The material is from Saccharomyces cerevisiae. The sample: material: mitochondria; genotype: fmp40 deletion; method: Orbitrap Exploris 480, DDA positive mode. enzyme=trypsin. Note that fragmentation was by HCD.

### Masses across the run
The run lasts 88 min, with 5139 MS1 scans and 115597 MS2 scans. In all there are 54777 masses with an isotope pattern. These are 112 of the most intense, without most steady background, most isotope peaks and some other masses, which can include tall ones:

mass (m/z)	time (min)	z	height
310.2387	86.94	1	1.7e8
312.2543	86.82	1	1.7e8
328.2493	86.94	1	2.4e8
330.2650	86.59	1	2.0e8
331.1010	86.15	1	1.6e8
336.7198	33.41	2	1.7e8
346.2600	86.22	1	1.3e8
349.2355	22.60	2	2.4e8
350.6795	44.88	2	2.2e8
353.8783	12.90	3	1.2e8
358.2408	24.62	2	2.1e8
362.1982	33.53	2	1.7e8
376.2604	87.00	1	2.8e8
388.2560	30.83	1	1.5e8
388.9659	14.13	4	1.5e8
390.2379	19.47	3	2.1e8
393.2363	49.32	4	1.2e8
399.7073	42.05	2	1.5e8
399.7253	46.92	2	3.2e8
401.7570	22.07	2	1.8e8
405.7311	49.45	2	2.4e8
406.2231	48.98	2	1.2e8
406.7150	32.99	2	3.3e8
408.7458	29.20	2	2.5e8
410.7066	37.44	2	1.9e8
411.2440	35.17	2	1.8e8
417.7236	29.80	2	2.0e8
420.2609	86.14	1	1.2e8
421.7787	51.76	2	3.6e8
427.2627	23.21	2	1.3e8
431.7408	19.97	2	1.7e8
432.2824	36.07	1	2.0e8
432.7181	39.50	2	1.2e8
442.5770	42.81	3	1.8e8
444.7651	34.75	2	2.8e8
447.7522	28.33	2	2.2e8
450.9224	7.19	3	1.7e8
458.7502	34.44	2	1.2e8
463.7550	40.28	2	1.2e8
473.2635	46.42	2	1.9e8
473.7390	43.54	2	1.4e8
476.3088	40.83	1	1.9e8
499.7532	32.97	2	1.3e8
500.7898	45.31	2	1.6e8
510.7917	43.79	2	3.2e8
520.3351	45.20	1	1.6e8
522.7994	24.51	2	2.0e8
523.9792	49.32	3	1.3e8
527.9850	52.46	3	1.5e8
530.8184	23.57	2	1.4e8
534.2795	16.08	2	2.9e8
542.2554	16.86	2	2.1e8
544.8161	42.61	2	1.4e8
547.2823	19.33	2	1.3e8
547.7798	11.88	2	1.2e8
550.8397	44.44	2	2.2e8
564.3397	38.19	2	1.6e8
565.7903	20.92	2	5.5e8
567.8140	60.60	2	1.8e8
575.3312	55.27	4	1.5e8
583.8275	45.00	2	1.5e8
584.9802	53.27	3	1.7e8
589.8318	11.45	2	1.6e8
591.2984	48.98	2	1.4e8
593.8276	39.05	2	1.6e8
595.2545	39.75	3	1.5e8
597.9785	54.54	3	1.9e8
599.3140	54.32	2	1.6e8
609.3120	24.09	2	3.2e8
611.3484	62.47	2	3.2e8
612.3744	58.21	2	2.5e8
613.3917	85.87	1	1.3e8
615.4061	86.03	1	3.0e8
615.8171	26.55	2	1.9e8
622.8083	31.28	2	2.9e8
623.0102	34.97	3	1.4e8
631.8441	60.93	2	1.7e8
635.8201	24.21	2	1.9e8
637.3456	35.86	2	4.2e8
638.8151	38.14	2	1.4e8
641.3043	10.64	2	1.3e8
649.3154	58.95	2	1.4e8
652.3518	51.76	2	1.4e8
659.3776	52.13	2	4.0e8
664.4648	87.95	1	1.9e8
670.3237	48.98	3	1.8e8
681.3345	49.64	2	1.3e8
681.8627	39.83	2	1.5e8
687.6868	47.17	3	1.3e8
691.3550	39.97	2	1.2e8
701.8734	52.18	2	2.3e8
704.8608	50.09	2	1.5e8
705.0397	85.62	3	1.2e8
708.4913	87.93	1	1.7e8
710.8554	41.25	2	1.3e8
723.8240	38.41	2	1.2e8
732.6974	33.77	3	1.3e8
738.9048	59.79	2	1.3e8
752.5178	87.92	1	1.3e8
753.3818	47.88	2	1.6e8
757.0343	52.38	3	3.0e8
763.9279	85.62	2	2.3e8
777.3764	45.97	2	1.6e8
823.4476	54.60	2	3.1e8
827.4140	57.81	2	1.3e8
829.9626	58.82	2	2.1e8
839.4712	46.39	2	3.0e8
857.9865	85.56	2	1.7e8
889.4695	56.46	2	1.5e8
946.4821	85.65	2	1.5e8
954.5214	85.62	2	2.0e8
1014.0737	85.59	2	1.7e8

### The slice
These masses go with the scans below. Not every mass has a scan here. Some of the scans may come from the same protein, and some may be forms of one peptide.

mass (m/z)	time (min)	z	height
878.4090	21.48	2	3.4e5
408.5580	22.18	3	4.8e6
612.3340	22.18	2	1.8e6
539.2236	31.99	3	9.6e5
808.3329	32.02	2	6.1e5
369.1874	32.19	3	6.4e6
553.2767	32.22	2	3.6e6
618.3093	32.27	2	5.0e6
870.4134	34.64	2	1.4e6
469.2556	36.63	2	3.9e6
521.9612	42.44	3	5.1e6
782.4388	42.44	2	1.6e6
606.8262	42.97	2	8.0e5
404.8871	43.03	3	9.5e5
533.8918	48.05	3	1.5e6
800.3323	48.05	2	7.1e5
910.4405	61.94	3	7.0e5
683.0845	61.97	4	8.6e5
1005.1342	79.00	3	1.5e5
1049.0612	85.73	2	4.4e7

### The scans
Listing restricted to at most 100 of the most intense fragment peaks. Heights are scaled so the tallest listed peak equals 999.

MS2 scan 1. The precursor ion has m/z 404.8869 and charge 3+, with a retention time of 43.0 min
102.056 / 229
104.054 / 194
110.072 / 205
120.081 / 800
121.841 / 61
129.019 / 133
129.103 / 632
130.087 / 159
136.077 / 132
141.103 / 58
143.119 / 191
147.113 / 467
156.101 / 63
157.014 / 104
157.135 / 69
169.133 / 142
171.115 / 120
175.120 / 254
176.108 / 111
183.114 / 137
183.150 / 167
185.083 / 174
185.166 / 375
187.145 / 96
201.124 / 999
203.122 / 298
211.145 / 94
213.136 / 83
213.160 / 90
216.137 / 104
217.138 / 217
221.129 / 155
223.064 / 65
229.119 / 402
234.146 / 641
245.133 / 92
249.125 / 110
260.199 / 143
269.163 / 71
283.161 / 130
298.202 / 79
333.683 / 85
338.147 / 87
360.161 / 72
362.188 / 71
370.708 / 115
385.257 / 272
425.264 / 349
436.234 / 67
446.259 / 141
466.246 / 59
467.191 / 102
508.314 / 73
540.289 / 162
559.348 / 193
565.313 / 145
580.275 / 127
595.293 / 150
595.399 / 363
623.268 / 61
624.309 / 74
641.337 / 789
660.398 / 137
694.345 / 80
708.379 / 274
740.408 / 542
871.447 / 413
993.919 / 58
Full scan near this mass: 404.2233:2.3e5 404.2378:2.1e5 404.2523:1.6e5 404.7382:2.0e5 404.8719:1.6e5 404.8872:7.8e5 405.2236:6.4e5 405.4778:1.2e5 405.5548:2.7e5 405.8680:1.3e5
Ions assigned:
ion	m/z
Imm-M	104.054
Imm-H	110.072
y1	175.120
a2	201.124
y3 2+	213.136
b2	229.119
internal-DIM	360.161
y6-NH3 2+	362.188
y6 2+	370.708
y3	425.264
y7 2+	436.234
y4	540.289
y5-NH3	624.309
y5	641.337
y6	740.408
y7	871.447
Hits: {"LDIMVTDHLR": "confident"}

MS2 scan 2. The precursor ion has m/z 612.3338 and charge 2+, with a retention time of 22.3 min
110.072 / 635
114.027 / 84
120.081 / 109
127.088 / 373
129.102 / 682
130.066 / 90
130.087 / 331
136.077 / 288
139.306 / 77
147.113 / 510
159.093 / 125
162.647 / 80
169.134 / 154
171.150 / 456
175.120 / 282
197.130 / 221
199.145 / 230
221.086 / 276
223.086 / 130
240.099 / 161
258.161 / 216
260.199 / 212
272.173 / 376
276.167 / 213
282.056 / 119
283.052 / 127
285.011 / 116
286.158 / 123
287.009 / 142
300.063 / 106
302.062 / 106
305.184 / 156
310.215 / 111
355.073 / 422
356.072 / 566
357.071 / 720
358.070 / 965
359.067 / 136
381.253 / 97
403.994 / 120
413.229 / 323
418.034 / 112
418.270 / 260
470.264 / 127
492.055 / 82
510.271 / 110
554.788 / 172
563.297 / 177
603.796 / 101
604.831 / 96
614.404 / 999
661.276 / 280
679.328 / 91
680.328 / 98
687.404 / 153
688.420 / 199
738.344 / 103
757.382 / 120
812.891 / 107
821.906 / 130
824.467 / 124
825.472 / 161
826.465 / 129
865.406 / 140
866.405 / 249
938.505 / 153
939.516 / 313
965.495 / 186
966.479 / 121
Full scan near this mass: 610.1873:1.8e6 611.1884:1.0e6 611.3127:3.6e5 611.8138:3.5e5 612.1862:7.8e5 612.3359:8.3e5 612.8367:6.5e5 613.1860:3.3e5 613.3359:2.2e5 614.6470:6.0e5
Ions assigned:
ion	m/z
Imm-H	110.072
y1-H2O	129.102
y1-NH3	130.087
y1	147.113
Imm-W	159.093
a2	258.161
y2	260.199
b2	286.158
y6	687.404
y7	824.467
b7	865.406
y8	938.505
Hits: {"VWNHAEQVLK": "confident"}

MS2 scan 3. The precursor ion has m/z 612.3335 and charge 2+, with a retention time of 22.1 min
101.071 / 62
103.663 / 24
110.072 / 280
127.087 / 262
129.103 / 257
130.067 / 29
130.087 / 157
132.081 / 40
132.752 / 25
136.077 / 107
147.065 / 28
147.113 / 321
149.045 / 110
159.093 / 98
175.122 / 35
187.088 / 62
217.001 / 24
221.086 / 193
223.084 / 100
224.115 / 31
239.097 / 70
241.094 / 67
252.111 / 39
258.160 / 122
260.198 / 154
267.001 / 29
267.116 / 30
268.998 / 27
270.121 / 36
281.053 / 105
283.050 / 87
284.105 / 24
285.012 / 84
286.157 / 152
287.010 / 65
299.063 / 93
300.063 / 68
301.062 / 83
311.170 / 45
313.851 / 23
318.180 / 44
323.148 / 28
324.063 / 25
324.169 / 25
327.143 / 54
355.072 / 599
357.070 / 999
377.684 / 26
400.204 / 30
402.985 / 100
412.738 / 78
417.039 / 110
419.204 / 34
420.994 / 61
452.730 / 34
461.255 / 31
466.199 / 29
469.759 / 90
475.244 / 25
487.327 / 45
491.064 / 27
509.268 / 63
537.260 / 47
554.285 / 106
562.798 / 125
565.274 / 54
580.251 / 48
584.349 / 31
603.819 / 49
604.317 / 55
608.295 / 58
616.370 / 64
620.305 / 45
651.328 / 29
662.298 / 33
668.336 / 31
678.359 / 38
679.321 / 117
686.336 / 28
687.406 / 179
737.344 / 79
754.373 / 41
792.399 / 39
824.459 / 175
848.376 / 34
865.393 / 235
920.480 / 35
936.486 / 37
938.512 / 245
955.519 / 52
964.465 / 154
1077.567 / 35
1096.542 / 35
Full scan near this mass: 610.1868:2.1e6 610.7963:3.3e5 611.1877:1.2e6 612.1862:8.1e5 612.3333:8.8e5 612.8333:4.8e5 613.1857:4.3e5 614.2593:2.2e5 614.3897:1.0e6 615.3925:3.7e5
The same precursor as scan 2 and at about the same time. Recurring here: scan 2's b2, b7, y1, y2, y6, y7 and y8.
Ions assigned:
ion	m/z
Imm-Q	101.071
Imm-H	110.072
y1-H2O	129.103
y1-NH3	130.087
y1	147.113
Imm-W	159.093
a2	258.160
y2	260.198
b2	286.157
internal-NHA	323.148
b3	400.204
y7 2+	412.738
y8 2+	469.759
y4	487.327
a4	509.268
b4	537.260
y9-NH3 2+	554.285
y9 2+	562.798
p-NH3 2+	603.819
p-NH3 2+ 13C	604.317
b5	608.295
y5	616.370
y6	687.406
b6	737.344
y7	824.459
b7-NH3	848.376
b7	865.393
y8	938.512
b8	964.465
b9	1077.567
Hits: {"VWNHAEQVLK": "confident"}

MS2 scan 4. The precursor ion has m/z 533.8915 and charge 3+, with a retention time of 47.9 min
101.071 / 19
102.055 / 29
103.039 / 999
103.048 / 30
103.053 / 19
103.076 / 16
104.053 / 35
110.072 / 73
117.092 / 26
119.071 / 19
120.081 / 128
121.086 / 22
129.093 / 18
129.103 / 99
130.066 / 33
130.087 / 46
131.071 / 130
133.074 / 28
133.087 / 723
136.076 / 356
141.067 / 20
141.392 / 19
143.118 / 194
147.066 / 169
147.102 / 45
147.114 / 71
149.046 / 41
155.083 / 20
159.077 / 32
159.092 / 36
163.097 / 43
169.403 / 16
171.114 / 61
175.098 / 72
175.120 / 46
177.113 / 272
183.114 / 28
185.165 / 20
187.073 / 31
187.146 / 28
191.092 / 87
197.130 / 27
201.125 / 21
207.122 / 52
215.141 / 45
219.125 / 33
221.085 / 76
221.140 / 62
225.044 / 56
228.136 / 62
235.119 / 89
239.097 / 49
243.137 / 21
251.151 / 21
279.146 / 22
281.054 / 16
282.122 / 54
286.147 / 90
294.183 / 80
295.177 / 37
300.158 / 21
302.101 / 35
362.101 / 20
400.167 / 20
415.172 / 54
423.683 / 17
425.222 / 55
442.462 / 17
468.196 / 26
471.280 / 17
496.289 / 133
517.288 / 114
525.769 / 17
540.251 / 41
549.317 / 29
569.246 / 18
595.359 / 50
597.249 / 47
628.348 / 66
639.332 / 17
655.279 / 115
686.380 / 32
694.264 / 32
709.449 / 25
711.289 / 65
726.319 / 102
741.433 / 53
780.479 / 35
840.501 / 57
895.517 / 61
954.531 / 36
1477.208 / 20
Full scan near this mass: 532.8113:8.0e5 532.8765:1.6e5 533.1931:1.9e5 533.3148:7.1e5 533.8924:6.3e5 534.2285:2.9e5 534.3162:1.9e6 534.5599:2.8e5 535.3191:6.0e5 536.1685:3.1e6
Ions assigned:
ion	m/z
Imm-E	102.055
Imm-M	104.053
Imm-H	110.072
Imm-F	120.081
Imm-F 13C	121.086
y1-H2O	129.103
y1-NH3	130.087
Imm-Y	136.076
y1	147.114
Imm-W	159.092
b3	282.122
y2	294.183
internal-ADD	302.101
internal-DDM	362.101
y3	425.222
b4	468.196
y4	540.251
a5	569.246
b5	597.249
y5	655.279
b6-NH3	694.264
b6	711.289
y6	726.319
Hits: {"SGHWENYADDMFK": "confident"}

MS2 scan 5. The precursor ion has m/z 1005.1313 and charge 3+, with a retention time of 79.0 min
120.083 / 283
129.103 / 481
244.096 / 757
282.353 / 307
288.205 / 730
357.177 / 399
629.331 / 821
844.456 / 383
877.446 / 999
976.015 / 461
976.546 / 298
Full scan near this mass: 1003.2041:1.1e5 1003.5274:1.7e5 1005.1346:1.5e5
Ions assigned:
ion	m/z
Imm-F	120.083
b2	244.096
y2	288.205
b3	357.177
y7	844.456
y14 2+	877.446
Hits: {"NELEADDM[Oxidation]EPVPLNDWHFNVDLDIR at M+1": "tentative"}

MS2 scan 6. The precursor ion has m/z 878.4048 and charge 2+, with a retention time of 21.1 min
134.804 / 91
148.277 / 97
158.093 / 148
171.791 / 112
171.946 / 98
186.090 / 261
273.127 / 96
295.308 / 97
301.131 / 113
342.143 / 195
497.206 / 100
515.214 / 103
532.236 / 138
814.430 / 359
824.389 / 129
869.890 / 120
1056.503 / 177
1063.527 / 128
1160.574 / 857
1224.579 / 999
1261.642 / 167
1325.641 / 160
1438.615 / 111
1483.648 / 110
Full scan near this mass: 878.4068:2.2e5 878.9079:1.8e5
Ions assigned:
ion	m/z
a2	158.093
b2	186.090
b4-H2O	342.143
b6-NH3	515.214
b6	532.236
y7	824.389
p-NH3 2+	869.890
y9	1056.503
y10-CH4SO	1063.527
y11-CH4SO	1160.574
y11	1224.579
y12	1325.641
Hits: {"NASSATPATMTSM[Oxidation]VSQR": "fairly confident", "NASSATPATM[Oxidation]TSMVSQR": "doubtful"}

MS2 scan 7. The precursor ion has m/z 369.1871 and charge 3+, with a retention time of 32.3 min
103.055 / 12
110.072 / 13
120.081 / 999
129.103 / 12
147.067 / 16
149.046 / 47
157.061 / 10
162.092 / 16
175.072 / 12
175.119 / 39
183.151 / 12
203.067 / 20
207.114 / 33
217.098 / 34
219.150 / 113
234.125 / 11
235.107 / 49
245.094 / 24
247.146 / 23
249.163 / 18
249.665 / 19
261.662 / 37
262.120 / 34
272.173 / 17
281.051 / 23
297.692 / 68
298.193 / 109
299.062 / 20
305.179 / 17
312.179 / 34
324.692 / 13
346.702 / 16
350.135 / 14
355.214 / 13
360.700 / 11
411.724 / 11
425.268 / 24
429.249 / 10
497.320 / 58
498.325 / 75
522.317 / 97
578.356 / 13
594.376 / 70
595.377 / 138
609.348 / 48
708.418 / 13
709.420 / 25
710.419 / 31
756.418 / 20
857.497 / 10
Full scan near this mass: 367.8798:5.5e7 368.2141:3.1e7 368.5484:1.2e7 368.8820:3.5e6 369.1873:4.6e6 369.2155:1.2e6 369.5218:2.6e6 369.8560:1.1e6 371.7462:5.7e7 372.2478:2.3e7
Ions assigned:
ion	m/z
Imm-H	110.072
Imm-F	120.081
internal-SD-CO	175.072
y1	175.119
internal-SD	203.067
a2	207.114
b2-H2O	217.098
b2	235.107
y4 2+	261.662
y5 2+	305.179
y2	312.179
b3	350.135
y3	425.268
y4	522.317
y5	609.348
y6	756.418
Hits: {"FSDFSPLHR": "confident"}

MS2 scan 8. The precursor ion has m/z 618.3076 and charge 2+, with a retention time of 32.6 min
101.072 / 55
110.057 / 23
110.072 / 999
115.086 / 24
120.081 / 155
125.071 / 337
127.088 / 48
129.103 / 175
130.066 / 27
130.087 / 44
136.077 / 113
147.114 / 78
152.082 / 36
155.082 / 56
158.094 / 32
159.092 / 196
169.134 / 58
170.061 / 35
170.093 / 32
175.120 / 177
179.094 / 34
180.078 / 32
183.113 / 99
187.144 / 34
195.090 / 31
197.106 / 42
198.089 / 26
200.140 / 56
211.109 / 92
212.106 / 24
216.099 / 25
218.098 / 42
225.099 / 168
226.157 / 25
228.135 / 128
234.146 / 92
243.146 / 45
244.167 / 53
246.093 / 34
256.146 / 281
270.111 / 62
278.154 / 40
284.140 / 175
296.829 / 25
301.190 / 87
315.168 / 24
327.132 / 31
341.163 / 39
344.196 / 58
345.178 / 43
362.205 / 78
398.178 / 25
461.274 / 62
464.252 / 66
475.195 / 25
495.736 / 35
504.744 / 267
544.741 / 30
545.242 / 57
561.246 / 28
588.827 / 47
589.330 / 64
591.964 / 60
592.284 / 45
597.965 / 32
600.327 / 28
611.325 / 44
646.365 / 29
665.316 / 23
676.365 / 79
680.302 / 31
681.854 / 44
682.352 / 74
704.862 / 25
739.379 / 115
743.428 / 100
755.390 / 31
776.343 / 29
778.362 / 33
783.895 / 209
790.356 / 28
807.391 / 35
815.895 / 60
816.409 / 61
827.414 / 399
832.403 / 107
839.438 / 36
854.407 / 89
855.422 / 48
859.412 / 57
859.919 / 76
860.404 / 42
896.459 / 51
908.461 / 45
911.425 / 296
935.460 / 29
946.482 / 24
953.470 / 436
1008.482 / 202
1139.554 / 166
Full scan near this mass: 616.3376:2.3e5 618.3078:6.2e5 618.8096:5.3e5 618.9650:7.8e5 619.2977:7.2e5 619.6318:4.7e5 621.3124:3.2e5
Ions assigned:
ion	m/z
Imm-F	120.081
y1-H2O	129.103
y1-NH3	130.087
Imm-Y	136.077
y1	147.114
a2	200.140
b2-NH3	211.109
y2-H2O	226.157
b2	228.135
y2	244.167
internal-PGD	270.111
y3	301.190
internal-PGDG	327.132
y4	464.252
y10-H2O 2+	495.736
y10 2+	504.744
y5	611.325
y6	682.352
y7	739.379
y8	854.407
y9	911.425
y10	1008.482
Hits: {"LNPGDGAFYGPK": "confident"}

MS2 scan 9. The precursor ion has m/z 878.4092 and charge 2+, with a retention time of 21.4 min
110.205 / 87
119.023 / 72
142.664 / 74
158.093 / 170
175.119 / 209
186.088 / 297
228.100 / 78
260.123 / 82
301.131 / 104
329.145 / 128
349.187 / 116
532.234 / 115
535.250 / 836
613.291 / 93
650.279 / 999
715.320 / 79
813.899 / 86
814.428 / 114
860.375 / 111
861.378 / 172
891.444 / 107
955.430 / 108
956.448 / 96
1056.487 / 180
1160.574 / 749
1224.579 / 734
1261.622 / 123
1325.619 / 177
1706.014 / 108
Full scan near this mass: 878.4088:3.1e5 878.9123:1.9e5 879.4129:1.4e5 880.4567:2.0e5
Ions assigned:
ion	m/z
a2	158.093
y1	175.119
b2	186.088
internal-SAT	260.123
b6	532.234
y8	955.430
y9	1056.487
y11-CH4SO	1160.574
y11	1224.579
y12-CH4SO	1261.622
y12	1325.619
Hits: {"NASSATPATMTSM[Oxidation]VSQR": "tentative", "NASSATPATM[Oxidation]TSMVSQR": "tentative"}

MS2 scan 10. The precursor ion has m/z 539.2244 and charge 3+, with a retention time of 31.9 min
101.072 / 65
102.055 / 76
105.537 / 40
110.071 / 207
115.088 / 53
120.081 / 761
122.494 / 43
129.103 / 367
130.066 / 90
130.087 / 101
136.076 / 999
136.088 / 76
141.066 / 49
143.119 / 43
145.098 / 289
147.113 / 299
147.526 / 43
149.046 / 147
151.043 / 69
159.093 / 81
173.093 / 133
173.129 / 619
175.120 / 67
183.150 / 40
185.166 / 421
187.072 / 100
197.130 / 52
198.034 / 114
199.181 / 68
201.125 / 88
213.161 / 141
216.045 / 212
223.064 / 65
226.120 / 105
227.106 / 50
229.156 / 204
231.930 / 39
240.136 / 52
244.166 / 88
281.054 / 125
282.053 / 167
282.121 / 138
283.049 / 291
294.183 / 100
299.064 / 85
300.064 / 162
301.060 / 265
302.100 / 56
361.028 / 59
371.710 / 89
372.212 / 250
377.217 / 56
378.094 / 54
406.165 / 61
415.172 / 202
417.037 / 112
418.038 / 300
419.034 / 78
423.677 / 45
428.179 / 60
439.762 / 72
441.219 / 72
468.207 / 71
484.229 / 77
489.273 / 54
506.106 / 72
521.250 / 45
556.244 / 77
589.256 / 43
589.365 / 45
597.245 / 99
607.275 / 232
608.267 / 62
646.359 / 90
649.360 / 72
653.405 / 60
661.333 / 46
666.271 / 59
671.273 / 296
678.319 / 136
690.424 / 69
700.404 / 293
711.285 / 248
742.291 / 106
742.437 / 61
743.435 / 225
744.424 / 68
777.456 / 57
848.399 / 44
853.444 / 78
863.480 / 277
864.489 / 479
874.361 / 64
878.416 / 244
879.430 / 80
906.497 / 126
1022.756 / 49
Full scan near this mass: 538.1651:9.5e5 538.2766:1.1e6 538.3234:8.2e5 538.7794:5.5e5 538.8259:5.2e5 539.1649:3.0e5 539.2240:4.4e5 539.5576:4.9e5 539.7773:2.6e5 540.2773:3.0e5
Relative to scan 4, this peptide measures about 16.00 Da heavier. The peaks in common include scan 4's b3, b4, b5, b6, y1 and y2. Shifted by that mass: that scan's y3 to 441.219, y4 to 556.244, y5 to 671.273.
Ions assigned:
ion	m/z
Imm-E	102.055
Imm-H	110.071
Imm-F	120.081
y1-H2O	129.103
y1-NH3	130.087
Imm-Y	136.076
y1	147.113
Imm-W	159.093
b3	282.121
y2	294.183
internal-ADD	302.100
y3	441.219
b4	468.207
y4	556.244
b5	597.245
y5-CH4SO	607.275
y5	671.273
b6	711.285
b7	874.361
Hits: {"SGHWENYADDM[Oxidation]FK": "confident"}

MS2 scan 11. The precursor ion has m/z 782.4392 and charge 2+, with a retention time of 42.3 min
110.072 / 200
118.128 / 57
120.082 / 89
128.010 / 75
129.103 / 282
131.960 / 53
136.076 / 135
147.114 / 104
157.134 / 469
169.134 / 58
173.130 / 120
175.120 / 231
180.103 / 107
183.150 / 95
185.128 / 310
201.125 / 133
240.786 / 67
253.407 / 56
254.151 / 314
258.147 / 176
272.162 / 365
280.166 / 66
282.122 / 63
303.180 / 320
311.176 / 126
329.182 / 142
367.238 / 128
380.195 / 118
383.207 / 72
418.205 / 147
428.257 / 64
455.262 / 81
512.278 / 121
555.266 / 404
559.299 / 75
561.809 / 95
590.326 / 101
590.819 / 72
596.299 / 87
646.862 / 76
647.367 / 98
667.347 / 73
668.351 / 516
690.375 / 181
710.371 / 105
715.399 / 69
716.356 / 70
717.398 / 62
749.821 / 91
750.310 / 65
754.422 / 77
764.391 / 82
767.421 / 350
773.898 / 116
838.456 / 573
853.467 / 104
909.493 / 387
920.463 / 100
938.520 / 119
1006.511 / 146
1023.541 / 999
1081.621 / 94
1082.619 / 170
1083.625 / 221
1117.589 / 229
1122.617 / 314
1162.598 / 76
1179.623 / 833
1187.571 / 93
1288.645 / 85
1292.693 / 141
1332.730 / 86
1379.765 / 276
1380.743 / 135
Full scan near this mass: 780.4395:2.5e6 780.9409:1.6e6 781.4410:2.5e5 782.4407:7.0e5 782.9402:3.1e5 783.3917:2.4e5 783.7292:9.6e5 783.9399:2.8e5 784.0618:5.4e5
Ions assigned:
ion	m/z
Imm-H	110.072
a2	157.134
internal-IS-CO	173.130
y1	175.120
b2	185.128
internal-IS	201.125
b3-H2O	254.151
internal-SLG	258.147
b3	272.162
y3	303.180
b4-H2O	367.238
y4	418.205
y10 2+	512.278
y5	555.266
y11 2+	561.809
y12 2+	590.326
y13 2+	646.862
y13 2+ 13C	647.367
y6	668.351
y14 2+	690.375
y7	767.421
y8	838.456
y9	909.493
y10-NH3	1006.511
y10	1023.541
y11	1122.617
y12-NH3	1162.598
y12	1179.623
y13	1292.693
b14	1332.730
y14	1379.765
Hits: {"AISLGVNAAVIHDAGR": "confident"}

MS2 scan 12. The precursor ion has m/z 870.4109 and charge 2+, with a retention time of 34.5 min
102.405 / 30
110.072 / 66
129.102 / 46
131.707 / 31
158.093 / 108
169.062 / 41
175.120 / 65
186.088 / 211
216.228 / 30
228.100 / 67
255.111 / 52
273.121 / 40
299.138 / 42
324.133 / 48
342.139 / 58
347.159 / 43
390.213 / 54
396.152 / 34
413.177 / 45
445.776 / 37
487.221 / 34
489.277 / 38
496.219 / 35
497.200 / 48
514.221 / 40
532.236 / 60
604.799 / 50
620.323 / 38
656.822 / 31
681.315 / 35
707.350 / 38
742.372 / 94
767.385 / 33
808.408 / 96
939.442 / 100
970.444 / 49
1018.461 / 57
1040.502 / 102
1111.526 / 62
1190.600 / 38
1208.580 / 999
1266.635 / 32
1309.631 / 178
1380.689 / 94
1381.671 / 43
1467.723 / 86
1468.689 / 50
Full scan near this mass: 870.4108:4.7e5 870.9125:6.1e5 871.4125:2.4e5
Compared with scan 6, the neutral mass is about 15.99 Da lighter. The peaks in common include scan 6's b2 and b6. Moved by the same mass: that scan's y7 to 808.408, y9 to 1040.502, y11 to 1208.580, y12 to 1309.631.
Ions assigned:
ion	m/z
a2	158.093
b2-NH3	169.062
y1	175.120
b2	186.088
b3-H2O	255.111
b3	273.121
b4-H2O	342.139
internal-SSAT	347.159
y3	390.213
b5-H2O	413.177
y4	489.277
b6-H2O	514.221
b6	532.236
y11 2+	604.799
y5	620.323
y6	707.350
y7	808.408
y8	939.442
y9	1040.502
y10	1111.526
y11	1208.580
y12	1309.631
y13	1380.689
y14	1467.723
Hits: {"NASSATPATMTSMVSQR": "confident"}

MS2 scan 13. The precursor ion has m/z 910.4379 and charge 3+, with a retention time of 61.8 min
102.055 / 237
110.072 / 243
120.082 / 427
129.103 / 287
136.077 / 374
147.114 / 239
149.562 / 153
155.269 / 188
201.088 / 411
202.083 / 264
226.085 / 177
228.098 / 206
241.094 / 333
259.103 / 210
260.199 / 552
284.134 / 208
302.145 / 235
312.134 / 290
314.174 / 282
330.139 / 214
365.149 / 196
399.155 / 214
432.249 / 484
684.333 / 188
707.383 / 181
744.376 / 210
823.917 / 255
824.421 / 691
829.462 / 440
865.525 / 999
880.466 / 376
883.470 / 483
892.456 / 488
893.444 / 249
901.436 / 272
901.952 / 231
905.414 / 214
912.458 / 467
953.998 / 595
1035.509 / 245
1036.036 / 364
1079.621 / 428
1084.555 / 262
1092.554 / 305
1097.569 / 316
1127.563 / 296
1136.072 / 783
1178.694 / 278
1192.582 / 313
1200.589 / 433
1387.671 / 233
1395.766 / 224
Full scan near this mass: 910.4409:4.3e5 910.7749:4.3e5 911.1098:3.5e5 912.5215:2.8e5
Ions assigned:
ion	m/z
Imm-E	102.055
Imm-H	110.072
Imm-F	120.082
y1-H2O	129.103
Imm-Y	136.077
y1	147.114
internal-AE	201.088
b3	202.083
b4-H2O	241.094
b4	259.103
y2	260.199
a5	302.145
b5-H2O	312.134
b5	330.139
internal-SNY	365.149
y4	432.249
y14 2+	823.917
y7	829.462
y15 2+	880.466
y16 2+	953.998
y18 2+	1092.554
y19-NH3 2+	1127.563
y19 2+	1136.072
y20 2+	1200.589
Hits: {"GGSGAESNYFINFSTRPDHFIGDLK": "confident"}

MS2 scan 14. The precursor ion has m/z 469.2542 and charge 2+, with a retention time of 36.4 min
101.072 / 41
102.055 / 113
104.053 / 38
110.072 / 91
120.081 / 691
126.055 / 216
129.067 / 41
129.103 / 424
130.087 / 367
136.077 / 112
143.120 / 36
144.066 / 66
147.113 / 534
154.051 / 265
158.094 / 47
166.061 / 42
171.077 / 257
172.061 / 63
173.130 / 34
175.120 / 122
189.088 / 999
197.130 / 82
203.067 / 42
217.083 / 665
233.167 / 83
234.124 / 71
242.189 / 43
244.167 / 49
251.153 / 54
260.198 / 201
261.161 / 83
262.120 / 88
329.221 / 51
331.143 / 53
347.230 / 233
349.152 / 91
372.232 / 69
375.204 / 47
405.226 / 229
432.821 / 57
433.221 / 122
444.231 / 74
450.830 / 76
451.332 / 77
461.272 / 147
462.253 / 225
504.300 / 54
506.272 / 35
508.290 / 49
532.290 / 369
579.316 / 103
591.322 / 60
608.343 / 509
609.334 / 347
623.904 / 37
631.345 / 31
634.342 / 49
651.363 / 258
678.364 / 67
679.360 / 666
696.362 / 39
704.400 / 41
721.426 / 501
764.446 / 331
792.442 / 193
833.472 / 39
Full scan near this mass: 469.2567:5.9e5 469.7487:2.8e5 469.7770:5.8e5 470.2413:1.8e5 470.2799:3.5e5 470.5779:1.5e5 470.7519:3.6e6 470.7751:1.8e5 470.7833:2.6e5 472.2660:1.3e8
Ions assigned:
ion	m/z
Imm-E	102.055
Imm-F	120.081
y1-H2O	129.103
y1-NH3	130.087
y1	147.113
a2	189.088
b2	217.083
internal-IF-CO	233.167
internal-FN-CO	234.124
y2-H2O	242.189
y2	260.198
internal-IF	261.161
internal-FN	262.120
y3-H2O	329.221
internal-FNS-H2O	331.143
y3	347.230
internal-FNS	349.152
internal-IFN	375.204
y4	461.272
y5	608.343
y6-NH3	704.400
y6	721.426
Hits: {"SEIFNSLK": "confident"}

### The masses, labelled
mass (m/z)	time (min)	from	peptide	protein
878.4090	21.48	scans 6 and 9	NASSATPATMTSM[Oxidation]VSQR (site uncertain)	MST1
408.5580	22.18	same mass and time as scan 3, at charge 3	VWNHAEQVLK	MST1
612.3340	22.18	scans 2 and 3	VWNHAEQVLK	MST1
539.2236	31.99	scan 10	SGHWENYADDM[Oxidation]FK	MST1
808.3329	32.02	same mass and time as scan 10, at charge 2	SGHWENYADDM[Oxidation]FK	MST1
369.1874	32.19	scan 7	FSDFSPLHR	MST1
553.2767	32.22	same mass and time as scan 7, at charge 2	FSDFSPLHR	MST1
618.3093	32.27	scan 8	LNPGDGAFYGPK	MST1
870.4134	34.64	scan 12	NASSATPATMTSMVSQR	MST1
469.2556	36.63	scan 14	SEIFNSLK	MST1
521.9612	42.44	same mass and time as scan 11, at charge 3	AISLGVNAAVIHDAGR	PTH2
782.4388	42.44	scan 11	AISLGVNAAVIHDAGR	PTH2
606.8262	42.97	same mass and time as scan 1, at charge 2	LDIMVTDHLR	MST1
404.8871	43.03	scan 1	LDIMVTDHLR	MST1
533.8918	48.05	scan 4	SGHWENYADDMFK	MST1
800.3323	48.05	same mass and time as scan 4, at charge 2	SGHWENYADDMFK	MST1
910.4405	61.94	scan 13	GGSGAESNYFINFSTRPDHFIGDLK	MST1
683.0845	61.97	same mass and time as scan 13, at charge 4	GGSGAESNYFINFSTRPDHFIGDLK	MST1
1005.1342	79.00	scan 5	NELEADDM[Oxidation]EPVPLNDWHFNVDLDIR at M+1 (uncertain)	MST1, if the peptide is right
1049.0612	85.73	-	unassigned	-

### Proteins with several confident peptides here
- Scans 1, 2, 3, 4, 6, 7, 8, 9, 10, 12, 13 and 14: 8 peptides of Threonine--tRNA ligase, mitochondrial (MST1, P07236). These scans cover residues 29-45, 103-115, 154-162, 194-201, 216-250 and 262-283 of its 462 residues. Scan 5 may belong here too.